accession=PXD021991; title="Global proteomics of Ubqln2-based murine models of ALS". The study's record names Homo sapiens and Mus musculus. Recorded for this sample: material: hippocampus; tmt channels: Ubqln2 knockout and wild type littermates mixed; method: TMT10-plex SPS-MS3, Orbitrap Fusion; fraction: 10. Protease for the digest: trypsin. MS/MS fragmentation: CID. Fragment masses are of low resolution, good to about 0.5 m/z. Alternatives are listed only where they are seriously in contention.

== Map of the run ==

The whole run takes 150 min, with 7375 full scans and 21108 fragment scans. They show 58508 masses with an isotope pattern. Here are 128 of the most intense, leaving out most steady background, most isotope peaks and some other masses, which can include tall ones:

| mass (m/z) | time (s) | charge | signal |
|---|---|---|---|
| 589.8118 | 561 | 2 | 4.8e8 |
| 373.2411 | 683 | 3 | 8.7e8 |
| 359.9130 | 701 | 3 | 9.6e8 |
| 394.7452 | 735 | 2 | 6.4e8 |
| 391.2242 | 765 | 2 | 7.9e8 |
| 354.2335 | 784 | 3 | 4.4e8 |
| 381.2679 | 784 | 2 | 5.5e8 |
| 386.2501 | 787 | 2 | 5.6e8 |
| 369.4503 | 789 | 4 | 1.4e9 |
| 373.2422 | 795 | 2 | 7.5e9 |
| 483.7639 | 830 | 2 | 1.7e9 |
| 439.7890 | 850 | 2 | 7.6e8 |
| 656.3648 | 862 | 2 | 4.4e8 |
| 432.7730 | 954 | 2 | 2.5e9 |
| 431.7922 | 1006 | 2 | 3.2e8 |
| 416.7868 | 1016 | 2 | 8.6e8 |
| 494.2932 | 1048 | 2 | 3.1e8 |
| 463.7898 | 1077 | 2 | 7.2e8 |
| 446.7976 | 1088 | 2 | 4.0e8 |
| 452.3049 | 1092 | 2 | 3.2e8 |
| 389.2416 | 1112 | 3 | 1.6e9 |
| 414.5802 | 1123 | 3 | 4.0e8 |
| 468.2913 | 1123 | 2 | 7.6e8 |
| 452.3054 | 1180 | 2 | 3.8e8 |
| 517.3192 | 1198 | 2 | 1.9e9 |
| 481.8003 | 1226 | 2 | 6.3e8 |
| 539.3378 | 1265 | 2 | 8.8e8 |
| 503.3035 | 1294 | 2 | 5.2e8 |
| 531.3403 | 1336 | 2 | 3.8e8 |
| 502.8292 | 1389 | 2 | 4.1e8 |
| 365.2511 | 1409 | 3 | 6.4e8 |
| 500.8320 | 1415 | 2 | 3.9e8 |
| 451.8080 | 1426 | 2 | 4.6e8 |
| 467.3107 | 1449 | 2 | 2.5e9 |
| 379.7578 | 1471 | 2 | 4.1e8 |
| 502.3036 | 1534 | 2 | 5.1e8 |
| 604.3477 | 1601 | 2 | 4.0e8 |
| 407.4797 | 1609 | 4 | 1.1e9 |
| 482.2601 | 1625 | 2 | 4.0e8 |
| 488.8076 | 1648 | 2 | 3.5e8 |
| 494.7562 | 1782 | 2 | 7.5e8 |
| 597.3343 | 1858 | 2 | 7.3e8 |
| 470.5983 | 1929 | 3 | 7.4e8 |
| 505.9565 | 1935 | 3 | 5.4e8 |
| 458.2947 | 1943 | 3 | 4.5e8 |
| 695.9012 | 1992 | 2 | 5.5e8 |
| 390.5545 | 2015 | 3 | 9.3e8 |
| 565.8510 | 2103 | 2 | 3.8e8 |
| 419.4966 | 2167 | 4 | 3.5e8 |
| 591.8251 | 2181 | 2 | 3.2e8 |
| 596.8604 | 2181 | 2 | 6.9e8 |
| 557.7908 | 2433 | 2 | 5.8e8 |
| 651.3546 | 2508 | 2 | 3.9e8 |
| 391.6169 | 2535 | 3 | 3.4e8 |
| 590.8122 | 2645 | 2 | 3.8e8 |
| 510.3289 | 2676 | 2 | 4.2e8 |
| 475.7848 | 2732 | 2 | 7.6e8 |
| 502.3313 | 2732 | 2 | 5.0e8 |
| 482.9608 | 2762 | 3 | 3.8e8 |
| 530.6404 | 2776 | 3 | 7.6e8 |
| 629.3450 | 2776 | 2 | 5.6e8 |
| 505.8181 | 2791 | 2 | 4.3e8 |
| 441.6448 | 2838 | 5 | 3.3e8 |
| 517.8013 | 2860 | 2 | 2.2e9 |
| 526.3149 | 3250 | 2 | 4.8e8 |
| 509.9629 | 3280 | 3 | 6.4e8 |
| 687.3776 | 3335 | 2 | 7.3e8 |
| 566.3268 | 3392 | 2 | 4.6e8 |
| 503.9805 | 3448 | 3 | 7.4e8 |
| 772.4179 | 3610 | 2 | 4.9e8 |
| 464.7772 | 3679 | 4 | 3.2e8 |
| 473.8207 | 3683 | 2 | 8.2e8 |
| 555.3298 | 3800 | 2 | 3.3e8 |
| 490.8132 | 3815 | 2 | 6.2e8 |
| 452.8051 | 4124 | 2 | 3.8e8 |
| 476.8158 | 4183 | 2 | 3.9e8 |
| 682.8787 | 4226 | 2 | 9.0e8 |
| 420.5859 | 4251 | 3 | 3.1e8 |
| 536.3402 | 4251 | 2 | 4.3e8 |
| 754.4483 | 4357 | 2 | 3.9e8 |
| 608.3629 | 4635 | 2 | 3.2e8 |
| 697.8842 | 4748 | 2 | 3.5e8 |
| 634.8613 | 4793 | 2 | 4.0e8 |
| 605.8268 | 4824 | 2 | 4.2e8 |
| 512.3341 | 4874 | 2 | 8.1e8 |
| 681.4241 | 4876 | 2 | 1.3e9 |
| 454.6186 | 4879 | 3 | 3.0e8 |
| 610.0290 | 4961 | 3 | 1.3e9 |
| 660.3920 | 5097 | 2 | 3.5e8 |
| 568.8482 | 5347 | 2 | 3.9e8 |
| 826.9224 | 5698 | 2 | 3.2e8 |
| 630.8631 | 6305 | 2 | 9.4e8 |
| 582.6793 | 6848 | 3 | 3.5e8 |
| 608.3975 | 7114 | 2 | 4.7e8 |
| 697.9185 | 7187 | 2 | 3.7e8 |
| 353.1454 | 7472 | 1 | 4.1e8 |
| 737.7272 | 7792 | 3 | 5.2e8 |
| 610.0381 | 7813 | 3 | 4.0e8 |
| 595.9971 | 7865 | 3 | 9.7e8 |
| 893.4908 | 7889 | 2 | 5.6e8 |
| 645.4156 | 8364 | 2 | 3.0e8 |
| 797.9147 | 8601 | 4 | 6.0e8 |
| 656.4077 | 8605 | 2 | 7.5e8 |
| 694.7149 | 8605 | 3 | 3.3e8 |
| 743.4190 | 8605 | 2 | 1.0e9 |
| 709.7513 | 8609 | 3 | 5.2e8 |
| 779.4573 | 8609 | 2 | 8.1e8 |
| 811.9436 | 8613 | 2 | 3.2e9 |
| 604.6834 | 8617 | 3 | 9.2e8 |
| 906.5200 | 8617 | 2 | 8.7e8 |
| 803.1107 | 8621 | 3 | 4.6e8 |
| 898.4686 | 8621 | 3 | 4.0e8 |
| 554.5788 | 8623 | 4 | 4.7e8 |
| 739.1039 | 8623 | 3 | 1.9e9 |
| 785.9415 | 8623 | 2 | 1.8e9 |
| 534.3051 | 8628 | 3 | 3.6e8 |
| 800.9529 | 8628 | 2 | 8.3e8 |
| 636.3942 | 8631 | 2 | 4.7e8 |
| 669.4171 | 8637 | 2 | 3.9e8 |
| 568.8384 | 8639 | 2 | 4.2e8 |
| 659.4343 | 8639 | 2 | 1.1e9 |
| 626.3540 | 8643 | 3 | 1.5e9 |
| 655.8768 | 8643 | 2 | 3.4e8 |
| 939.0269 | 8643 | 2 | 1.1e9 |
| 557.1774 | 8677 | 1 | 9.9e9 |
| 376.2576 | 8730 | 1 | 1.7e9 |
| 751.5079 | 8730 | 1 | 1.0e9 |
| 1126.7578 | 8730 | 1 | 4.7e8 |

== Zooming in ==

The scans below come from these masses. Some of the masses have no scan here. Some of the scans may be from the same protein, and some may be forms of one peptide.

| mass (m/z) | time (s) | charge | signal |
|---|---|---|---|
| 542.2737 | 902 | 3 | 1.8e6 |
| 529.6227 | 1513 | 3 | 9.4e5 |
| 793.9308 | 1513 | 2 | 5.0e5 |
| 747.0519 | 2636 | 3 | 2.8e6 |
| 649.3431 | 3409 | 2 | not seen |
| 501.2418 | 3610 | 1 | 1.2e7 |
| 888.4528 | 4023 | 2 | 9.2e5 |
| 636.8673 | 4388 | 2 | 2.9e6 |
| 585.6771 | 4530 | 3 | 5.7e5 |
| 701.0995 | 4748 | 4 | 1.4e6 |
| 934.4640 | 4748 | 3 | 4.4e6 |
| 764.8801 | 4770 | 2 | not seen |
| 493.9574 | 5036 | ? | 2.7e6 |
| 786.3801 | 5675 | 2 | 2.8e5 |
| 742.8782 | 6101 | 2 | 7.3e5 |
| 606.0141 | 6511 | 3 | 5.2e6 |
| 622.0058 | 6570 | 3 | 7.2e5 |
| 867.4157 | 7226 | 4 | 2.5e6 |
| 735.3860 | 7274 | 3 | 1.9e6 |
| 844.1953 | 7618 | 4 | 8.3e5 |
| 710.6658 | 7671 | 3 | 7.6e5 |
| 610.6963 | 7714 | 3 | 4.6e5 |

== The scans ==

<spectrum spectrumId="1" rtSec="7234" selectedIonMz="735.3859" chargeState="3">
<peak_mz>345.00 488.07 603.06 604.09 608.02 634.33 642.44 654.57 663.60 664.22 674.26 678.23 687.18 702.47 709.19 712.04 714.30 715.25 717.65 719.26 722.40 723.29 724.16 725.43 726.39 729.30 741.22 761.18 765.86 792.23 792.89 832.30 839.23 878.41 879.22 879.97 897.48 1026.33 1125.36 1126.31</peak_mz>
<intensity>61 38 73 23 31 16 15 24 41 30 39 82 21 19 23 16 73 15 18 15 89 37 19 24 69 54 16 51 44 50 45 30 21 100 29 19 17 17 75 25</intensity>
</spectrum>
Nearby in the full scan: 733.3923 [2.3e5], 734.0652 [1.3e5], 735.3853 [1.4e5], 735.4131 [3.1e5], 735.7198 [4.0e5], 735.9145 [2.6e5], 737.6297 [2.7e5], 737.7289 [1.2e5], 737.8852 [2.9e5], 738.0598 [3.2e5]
Assignments: 488.07 y4, 603.06 y5 +D, 674.26 y6 +A, 761.18 y7 +S, 832.30 y8 +A, 663.60 y14(2+), 678.23 b4, 878.41 b6 +SL, 608.02 b10(2+), 687.18 b12(2+) +SA, 722.40 b13(2+) +A, 765.86 b14(2+) +S, 642.44 b11-H2O(2+), 729.30 precursor-H2O(3+), 604.09 y5 isotope, 879.22 b6 isotope
Suggested sequence: (+229.16)-FTVTSLPPAASAASADPESR
Estimated confidence: 0.90
Protein: Solute carrier family 12 member 5 (Slc12a5, Q91V14)

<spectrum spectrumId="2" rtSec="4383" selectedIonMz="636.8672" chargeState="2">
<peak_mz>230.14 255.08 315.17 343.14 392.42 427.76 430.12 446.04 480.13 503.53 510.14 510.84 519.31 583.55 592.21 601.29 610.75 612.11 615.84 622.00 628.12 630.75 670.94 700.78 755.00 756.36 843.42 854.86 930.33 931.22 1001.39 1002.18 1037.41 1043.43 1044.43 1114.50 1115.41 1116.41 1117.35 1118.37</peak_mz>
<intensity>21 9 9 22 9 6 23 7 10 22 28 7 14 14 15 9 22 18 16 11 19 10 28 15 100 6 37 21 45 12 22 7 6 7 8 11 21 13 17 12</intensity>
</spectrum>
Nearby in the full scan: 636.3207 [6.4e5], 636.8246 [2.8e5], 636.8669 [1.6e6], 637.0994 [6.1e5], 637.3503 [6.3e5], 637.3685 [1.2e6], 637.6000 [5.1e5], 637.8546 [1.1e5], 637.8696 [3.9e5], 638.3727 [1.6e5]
Assignments: 843.42 y7, 930.33 y8 +S, 343.14 b1 +(+229.16)-L, 430.12 b2 +S, 1001.39 b7, 255.08 y2-NH3, 601.29 y5-NH3, 315.17 a1, 931.22 y8 isotope
Suggested sequence: (+229.16)-LSPQQAFPR
Estimated confidence: 0.98
Protein: Brain-enriched guanylate kinase-associated protein (Begain, Q68EF6)

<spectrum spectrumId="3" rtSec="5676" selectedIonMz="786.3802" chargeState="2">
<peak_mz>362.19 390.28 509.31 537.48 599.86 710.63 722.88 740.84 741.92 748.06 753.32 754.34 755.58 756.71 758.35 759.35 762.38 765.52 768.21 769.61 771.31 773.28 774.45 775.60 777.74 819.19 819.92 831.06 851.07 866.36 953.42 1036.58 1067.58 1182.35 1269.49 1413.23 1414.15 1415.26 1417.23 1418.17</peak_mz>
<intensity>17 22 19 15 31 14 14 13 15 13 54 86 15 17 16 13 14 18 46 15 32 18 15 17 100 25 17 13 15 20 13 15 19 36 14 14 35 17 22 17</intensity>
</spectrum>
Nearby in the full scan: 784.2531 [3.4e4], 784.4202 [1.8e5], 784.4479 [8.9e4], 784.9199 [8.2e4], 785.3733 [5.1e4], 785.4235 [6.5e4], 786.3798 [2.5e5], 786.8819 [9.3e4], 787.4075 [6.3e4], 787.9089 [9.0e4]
Assignments: 819.19 y8, 1182.35 y11 +FSE, 390.28 b1 +(+229.16)-C(+57.02), 753.32 b4 +FSE, 866.36 b5 +L, 953.42 b6 +S, 1067.58 b7 +N, 1269.49 b9 +MA, 362.19 a1, 509.31 a2, 777.74 precursor-H2O(2+)
Suggested sequence: (+229.16)-C(+57.02)FSELSNMAAGR
Estimated confidence: 0.99
Protein: Spectrin beta chain, erythrocytic (Sptb, P15508)

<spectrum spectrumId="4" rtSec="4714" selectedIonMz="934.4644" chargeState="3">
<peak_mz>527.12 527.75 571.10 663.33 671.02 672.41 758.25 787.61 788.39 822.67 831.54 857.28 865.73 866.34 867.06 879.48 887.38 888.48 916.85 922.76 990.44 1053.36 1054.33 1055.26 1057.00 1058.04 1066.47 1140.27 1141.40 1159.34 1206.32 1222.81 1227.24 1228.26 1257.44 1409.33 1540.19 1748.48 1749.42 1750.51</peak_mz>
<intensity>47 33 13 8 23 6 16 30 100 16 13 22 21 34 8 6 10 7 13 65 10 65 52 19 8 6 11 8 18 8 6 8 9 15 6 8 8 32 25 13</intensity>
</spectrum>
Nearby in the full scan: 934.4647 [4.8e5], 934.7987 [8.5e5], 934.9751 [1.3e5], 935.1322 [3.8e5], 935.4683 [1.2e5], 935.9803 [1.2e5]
Assignments: 758.25 y7, 1053.36 y10 +PPT, 527.12 y10(2+), 1140.27 y11 +S, 1227.24 y12 +S, 857.28 y17(2+), 1222.81 y24(2+), 887.38 b6, 1159.34 b9 +SNA, 788.39 b13(2+), 831.54 b14(2+) +S, 1748.48 b15 +S, 1066.47 b19(2+), 1141.40 b9-H2O, 865.73 b15-H2O(2+), 1057.00 b19-H2O(2+), 571.10 y11(2+) or b9-H2O(2+), 671.02 y13(2+) or y6, 822.67 b14-H2O(2+) or b14-NH3(2+), 1054.33 y10 isotope, 1749.42 b15 isotope
Suggested sequence: (+229.16)-QAEDTISNASSQLSSPPTSPQSSPR
Estimated confidence: 0.90
Protein: Rap guanine nucleotide exchange factor 2 (Rapgef2, Q8CHG7)

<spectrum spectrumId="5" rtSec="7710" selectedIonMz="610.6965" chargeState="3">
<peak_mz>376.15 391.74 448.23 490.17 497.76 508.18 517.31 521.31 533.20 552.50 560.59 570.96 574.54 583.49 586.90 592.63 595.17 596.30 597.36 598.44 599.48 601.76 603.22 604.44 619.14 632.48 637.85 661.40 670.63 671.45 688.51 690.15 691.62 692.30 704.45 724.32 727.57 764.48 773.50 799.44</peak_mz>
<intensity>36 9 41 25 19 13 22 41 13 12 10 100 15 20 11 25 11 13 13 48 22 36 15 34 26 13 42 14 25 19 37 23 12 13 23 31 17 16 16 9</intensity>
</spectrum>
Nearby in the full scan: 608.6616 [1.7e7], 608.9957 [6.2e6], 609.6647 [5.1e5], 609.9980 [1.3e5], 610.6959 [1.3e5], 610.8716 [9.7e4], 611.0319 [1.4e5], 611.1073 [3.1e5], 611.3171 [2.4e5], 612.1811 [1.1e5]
Assignments: 376.15 y1 +K(+229.16), 490.17 y2 +N, 619.14 y3 +E, 690.15 y4 +A, 799.44 b5, 521.31 b7(2+) +LE, 570.96 b8(2+) +V
Suggested sequence: (+229.16)-LSQLQLEVAENK(+229.16)
Estimated confidence: 0.99
Protein: Kinesin-like protein KIFC3 (Kifc3, O35231)

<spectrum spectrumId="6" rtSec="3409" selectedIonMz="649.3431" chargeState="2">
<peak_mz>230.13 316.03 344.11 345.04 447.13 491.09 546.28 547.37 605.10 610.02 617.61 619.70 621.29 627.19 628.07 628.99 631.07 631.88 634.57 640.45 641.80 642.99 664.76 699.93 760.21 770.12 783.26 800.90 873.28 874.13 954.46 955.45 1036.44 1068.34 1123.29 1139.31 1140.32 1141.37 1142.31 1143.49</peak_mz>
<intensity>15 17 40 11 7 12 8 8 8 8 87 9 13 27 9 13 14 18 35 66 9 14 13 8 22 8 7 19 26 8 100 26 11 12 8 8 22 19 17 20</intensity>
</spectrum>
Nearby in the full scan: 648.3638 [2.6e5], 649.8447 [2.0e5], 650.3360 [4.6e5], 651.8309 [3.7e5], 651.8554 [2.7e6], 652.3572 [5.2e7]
Assignments: 770.12 y6, 954.46 y8 +PS, 344.11 b1 +(+229.16)-N, 760.21 b5, 873.28 b6 +L, 1036.44 b7 +Y, 1123.29 b8 +S, 316.03 a1, 640.45 precursor-H2O(2+), 874.13 b6 isotope, 955.45 y8 isotope
Suggested sequence: (+229.16)-NPSTMLYSR
Estimated confidence: 0.99
Protein: Rho guanine nucleotide exchange factor 26 (Arhgef26, D3YYY8)

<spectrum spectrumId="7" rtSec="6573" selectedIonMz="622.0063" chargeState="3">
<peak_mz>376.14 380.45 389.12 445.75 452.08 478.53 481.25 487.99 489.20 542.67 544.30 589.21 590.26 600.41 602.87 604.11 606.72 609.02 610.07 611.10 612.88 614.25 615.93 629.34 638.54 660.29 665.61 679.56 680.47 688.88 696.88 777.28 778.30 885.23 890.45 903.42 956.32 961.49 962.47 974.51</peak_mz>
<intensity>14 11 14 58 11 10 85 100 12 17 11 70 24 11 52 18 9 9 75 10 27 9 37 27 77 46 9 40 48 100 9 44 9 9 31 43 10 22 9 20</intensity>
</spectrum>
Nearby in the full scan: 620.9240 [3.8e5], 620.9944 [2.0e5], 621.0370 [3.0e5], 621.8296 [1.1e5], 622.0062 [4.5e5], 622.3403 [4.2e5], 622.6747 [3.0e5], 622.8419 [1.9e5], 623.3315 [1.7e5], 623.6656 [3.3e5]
Assignments: 589.21 y5, 660.29 y6 +A, 903.42 y8 +DQ, 452.08 y8(2+), 974.51 y9 +A, 544.30 y10(2+) +L, 777.28 b5, 890.45 b6 +L, 961.49 b7 +A, 481.25 b7(2+), 602.87 b9(2+) +DQ, 638.54 b10(2+) +A, 688.88 b11(2+) +T, 629.34 b10-H2O(2+), 487.99 y4 or y9(2+), 615.93 precursor-H2O(3+), 590.26 y5 isotope, 778.30 b5 isotope, 962.47 b7 isotope
Suggested sequence: (+229.16)-AYLTVLADQATPTN(+0.98)R
Estimated confidence: 0.85
Protein: Neurofascin (Nfasc, Q810U3)

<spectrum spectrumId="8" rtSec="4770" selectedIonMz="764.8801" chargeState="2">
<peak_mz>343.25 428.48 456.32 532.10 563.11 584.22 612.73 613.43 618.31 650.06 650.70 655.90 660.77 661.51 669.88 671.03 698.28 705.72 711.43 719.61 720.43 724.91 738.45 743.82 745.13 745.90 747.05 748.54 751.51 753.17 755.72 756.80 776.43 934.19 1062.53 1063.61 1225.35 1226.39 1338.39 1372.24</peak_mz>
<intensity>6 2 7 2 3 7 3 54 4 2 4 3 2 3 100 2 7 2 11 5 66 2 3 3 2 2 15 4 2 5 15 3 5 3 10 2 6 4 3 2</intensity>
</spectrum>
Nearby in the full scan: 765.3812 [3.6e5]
Assignments: 753.17 y7, 934.19 b8, 1062.53 b9 +Q, 1225.35 b10 +Y, 1338.39 b11 +I, 755.72 precursor-H2O(2+), 1063.61 b9 isotope, 1226.39 b10 isotope
Suggested sequence: (+229.16)-ASGEMASAQYITA
Estimated confidence: 0.90
Protein: Ubiquitin carboxyl-terminal hydrolase 14 (Usp14, Q9JMA1)

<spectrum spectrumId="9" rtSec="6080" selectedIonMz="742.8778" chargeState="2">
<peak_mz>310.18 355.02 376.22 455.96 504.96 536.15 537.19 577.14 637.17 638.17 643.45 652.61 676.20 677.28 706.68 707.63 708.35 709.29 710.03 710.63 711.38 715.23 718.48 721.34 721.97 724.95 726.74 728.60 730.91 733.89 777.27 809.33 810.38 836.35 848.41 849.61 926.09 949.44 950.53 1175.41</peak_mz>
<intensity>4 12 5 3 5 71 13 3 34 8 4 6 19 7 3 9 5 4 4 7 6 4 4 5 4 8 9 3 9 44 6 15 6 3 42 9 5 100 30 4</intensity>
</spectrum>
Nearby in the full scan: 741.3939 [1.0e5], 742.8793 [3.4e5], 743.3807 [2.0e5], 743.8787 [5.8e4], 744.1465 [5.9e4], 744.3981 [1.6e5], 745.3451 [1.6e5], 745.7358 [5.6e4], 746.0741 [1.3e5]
Assignments: 310.18 y2 +QY, 536.15 y4 +PE, 637.17 y5 +T, 708.35 y6 +A, 809.33 y7 +T, 577.14 b3 +(+229.16)-EFA, 676.20 b4 +V, 777.27 b5 +T, 848.41 b6 +A, 949.44 b7 +T, 1175.41 b9 +PE, 733.89 precursor-H2O(2+), 537.19 y4 isotope, 638.17 y5 isotope, 677.28 b4 isotope, 810.38 y7 isotope, 950.53 b7 isotope
Suggested sequence: (+229.16)-EFAVTATPEQY
Estimated confidence: 0.99
Protein: Rap guanine nucleotide exchange factor 2 (Rapgef2, Q8CHG7)

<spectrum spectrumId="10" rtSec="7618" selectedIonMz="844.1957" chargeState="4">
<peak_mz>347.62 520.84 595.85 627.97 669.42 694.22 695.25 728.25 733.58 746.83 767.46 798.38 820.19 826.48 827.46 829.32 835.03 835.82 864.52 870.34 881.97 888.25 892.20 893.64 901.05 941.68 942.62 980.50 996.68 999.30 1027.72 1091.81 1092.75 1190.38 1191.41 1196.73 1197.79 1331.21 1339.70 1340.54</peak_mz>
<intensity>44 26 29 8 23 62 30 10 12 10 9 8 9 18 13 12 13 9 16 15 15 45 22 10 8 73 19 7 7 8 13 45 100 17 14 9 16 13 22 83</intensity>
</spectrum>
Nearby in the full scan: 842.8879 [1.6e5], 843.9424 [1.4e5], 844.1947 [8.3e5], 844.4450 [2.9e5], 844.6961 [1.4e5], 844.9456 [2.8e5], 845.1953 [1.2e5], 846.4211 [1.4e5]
Assignments: 694.22 y6, 347.62 y6(2+), 980.50 y9 +QSA, 595.85 y11(2+) +PL, 746.83 y14(2+) +N(+0.98)GE, 520.84 b6(2+), 669.42 b9(2+) +PTV, 733.58 b10(2+) +Q, 826.48 b11(2+) +W, 892.20 b12(2+) +M, 941.68 b13(2+) +V, 999.30 b14(2+) +N(+0.98), 1027.72 b15(2+) +G, 1091.81 b16(2+) +E, 1340.54 b21(2+), 1331.21 b21-H2O(2+), 695.25 y6 isotope
Suggested sequence: (+229.16)-ANGNPK(+229.16)PTVQWMVN(+0.98)GEPLQSAPPNPNR via the M+1 peak
Estimated confidence: 0.85
Protein: Neurofascin (Nfasc, Q810U3)

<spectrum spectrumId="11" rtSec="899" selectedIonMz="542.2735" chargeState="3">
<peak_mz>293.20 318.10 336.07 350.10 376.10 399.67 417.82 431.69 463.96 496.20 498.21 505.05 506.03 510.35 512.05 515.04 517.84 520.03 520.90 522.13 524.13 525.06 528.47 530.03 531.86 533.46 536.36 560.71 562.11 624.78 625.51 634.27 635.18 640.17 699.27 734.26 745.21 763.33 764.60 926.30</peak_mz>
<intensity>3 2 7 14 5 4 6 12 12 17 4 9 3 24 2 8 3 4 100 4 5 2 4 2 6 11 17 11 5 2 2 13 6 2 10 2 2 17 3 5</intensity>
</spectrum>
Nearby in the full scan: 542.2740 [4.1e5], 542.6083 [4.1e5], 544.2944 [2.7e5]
Assignments: 376.10 y1 +K(+229.16), 505.05 y2 +E, 634.27 y3 +E, 763.33 y4 +E, 926.30 y5 +Y, 463.96 y5(2+), 562.11 b3 +(+229.16)-M(+15.99)GQ, 699.27 b4 +H, 350.10 b4(2+), 431.69 b5(2+) +Y, 496.20 b6(2+) +E, 560.71 b7(2+) +E, 536.36 precursor-H2O(3+), 506.03 y2 isotope, 635.18 y3 isotope
Suggested sequence: (+229.16)-M(+15.99)GQHYEEEK(+229.16)
Estimated confidence: 0.99
Protein: Brain-enriched guanylate kinase-associated protein (Begain, Q68EF6)

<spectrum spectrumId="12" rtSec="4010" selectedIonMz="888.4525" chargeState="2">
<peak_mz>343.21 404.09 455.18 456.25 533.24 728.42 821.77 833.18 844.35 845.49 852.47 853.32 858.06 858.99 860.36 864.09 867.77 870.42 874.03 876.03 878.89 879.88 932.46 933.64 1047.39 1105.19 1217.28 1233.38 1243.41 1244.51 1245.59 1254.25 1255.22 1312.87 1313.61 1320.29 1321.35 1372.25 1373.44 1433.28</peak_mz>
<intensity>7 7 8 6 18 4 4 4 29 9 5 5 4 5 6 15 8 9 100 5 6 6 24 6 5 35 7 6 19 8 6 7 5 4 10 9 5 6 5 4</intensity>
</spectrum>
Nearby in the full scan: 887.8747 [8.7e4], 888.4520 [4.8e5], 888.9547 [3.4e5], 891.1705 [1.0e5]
Assignments: 404.09 y4, 533.24 y5 +E, 833.18 y8 +GQD, 932.46 y9 +V, 1047.39 y10 +D, 1233.38 y12 +GE, 1320.29 y13 +S, 343.21 b1 +(+229.16)-L, 844.35 b6, 1243.41 b10, 845.49 b6 isotope, 933.64 y9 isotope, 1244.51 b10 isotope, 1321.35 y13 isotope
Suggested sequence: (+229.16)-LLSGEDVGQDEGATR
Estimated confidence: 0.99
Protein: Spectrin beta chain, erythrocytic (Sptb, P15508)

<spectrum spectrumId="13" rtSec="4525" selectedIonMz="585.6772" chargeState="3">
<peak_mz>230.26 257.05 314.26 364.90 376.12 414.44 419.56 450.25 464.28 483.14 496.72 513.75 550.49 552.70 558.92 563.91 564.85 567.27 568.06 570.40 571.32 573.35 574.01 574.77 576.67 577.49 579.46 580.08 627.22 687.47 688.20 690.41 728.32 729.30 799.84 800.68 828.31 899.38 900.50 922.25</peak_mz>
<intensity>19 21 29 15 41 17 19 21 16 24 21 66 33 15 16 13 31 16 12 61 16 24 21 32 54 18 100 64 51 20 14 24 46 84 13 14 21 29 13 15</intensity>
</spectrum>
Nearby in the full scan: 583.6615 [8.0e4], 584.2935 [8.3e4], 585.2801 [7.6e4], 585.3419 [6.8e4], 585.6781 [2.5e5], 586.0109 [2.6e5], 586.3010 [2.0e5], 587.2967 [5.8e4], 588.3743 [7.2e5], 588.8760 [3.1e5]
Assignments: 376.12 y1 +K(+229.16), 257.05 y2(2+) +H, 570.40 y3 +G, 627.22 y4 +G, 314.26 y4(2+), 728.32 y5 +T, 464.28 y7(2+) +AQ, 513.75 y8(2+) +V, 729.30 b5, 828.31 b6 +V, 899.38 b7 +A, 450.25 b7(2+), 564.85 b9(2+) +QT, 690.41 b12(2+) +GGH, 483.14 b3-H2O, 579.46 precursor-H2O(3+), 900.50 b7 isotope
Suggested sequence: (+229.16)-ATVLDVAQTGGHK(+229.16)
Estimated confidence: 0.99
Protein: Rap guanine nucleotide exchange factor 2 (Rapgef2, Q8CHG7)

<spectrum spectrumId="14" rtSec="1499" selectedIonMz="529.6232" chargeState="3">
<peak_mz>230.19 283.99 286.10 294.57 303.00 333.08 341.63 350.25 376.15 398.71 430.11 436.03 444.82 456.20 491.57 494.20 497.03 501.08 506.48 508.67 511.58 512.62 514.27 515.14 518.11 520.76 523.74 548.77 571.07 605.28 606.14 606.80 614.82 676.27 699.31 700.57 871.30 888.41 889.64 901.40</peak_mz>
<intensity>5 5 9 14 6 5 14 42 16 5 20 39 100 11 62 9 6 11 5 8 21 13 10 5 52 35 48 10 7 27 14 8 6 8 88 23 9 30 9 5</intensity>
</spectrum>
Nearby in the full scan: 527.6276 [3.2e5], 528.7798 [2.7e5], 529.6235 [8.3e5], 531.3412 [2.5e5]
Assignments: 376.15 y1 +K(+229.16), 605.28 y3 +ND, 676.27 y4 +A, 888.41 y6 +PN(+0.98), 444.82 y6(2+), 508.67 y7(2+) +Q, 286.10 b3(2+) +(+229.16)-VNQ, 699.31 b4 +Q, 350.25 b4(2+), 398.71 b5(2+) +P, 456.20 b6(2+) +N(+0.98), 491.57 b7(2+) +A, 548.77 b8(2+) +N, 523.74 precursor-H2O(3+), 606.14 y3 isotope
Suggested sequence: (+229.16)-VNQQPN(+0.98)ANDK(+229.16)
Estimated confidence: 0.95
Protein: Ubiquitin carboxyl-terminal hydrolase 14 (Usp14, Q9JMA1)

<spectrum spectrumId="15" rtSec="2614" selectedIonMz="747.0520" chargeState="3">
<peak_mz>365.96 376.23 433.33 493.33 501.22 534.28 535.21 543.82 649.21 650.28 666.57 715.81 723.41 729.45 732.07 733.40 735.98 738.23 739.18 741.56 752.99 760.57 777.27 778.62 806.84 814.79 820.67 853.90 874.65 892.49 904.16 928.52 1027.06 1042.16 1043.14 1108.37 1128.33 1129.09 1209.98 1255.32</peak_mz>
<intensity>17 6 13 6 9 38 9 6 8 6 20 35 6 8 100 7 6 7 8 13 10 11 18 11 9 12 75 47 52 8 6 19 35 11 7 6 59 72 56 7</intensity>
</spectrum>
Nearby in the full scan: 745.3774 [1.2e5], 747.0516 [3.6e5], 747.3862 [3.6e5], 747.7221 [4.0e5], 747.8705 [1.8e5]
Assignments: 376.23 y1 +K(+229.16), 433.33 y2 +G, 534.28 y3 +T, 649.21 y4 +D, 777.27 y5 +Q, 892.49 y6 +D, 741.56 y11(2+), 501.22 b2 +(+229.16)-RD, 493.33 b7(2+), 543.82 b8(2+) +T, 732.07 b11(2+) +C(+57.02)TD, 853.90 b13(2+) +QD, 904.16 b14(2+) +T, 535.21 y3 isotope
Suggested sequence: (+229.16)-RDGSLQVTC(+57.02)TDQDTGK(+229.16)
Estimated confidence: 0.99
Protein: Heat shock 70 kDa protein 14 (Hspa14, Q99M31)

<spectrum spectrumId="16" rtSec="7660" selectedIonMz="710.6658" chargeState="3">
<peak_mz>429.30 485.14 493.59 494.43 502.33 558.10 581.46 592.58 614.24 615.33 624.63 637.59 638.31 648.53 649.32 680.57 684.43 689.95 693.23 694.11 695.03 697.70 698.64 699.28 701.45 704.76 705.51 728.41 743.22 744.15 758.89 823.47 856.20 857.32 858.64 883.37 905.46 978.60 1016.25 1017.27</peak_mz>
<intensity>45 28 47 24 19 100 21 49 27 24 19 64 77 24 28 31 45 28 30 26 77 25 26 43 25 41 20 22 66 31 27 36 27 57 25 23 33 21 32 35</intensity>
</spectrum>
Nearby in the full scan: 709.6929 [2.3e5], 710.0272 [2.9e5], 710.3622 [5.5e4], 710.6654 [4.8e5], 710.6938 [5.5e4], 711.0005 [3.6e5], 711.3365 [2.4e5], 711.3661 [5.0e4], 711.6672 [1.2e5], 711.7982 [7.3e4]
Assignments: 485.14 y3 +YFR, 614.24 y4 +E, 743.22 y5 +E, 856.20 y6 +I, 1016.25 y7 +C(+57.02), 728.41 b4, 857.32 b5 +E, 429.30 b5(2+), 493.59 b6(2+) +E, 558.10 b7(2+) +Q, 758.89 b10(2+) +C(+57.02)IE, 823.47 b11(2+) +E, 978.60 b13(2+) +YF, 637.59 b8(2+) or y9(2+), 704.76 precursor-H2O(3+), 744.15 y5 isotope
Suggested sequence: (+229.16)-VHDFEEQC(+57.02)IEEYFR
Estimated confidence: 0.99
Protein: Transient receptor potential cation channel subfamily M member 3 (Trpm3, J9SQF3)

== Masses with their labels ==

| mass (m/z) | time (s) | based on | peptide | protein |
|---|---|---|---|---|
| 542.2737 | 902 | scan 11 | (+229.16)-M(+15.99)GQHYEEEK(+229.16) | Begain |
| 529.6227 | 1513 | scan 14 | (+229.16)-VNQQPN(+0.98)ANDK(+229.16) | Usp14 |
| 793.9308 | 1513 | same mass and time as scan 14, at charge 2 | (+229.16)-VNQQPN(+0.98)ANDK(+229.16) | Usp14 |
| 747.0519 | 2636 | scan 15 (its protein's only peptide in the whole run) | (+229.16)-RDGSLQVTC(+57.02)TDQDTGK(+229.16) | Hspa14 (rests on one peptide) |
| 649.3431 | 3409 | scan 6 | (+229.16)-NPSTMLYSR | Arhgef26 |
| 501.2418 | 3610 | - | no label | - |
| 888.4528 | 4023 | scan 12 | (+229.16)-LLSGEDVGQDEGATR | Sptb |
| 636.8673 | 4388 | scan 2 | (+229.16)-LSPQQAFPR | Begain |
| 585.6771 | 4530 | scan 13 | (+229.16)-ATVLDVAQTGGHK(+229.16) | Rapgef2 |
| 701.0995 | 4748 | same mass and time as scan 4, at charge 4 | (+229.16)-QAEDTISNASSQLSSPPTSPQSSPR | Rapgef2 |
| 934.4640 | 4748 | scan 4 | (+229.16)-QAEDTISNASSQLSSPPTSPQSSPR | Rapgef2 |
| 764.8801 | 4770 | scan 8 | (+229.16)-ASGEMASAQYITA | Usp14 |
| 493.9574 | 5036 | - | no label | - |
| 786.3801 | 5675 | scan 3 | (+229.16)-C(+57.02)FSELSNMAAGR | Sptb |
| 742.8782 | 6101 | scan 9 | (+229.16)-EFAVTATPEQY | Rapgef2 |
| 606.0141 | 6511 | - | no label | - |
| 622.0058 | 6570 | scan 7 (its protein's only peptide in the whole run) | (+229.16)-AYLTVLADQATPTN(+0.98)R | Nfasc (rests on one peptide) |
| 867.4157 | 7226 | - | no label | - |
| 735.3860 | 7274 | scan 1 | (+229.16)-FTVTSLPPAASAASADPESR | Slc12a5 |
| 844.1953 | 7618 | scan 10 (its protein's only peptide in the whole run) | (+229.16)-ANGNPK(+229.16)PTVQWMVN(+0.98)GEPLQSAPPNPNR via the M+1 peak | Nfasc (rests on one peptide) |
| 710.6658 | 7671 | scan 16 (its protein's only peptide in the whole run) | (+229.16)-VHDFEEQC(+57.02)IEEYFR | Trpm3 (rests on one peptide) |
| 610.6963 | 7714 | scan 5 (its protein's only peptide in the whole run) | (+229.16)-LSQLQLEVAENK(+229.16) | Kifc3 (rests on one peptide) |

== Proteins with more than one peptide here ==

- Scans 2 and 11: 2 peptides of Brain-enriched guanylate kinase-associated protein (Begain, Q68EF6). These scans cover residues 81-89 and 569-577 of its 600 residues.
- Scans 3 and 12: 2 peptides of Spectrin beta chain, erythrocytic (Sptb, P15508). These scans cover residues 610-621 and 757-771 of its 2128 residues.
- Scans 4, 9 and 13: 3 peptides of Rap guanine nucleotide exchange factor 2 (Rapgef2, Q8CHG7). These scans cover residues 640-650, 941-953 and 1101-1125 of its 1496 residues.
- Scans 7 and 10: 2 peptides of Neurofascin (Nfasc, Q810U3). These scans cover residues 360-386 and 605-619 of its 1240 residues.
- Scans 8 and 14: 2 peptides of Ubiquitin carboxyl-terminal hydrolase 14 (Usp14, Q9JMA1). These scans cover residues 142-154 and 382-391 of its 493 residues.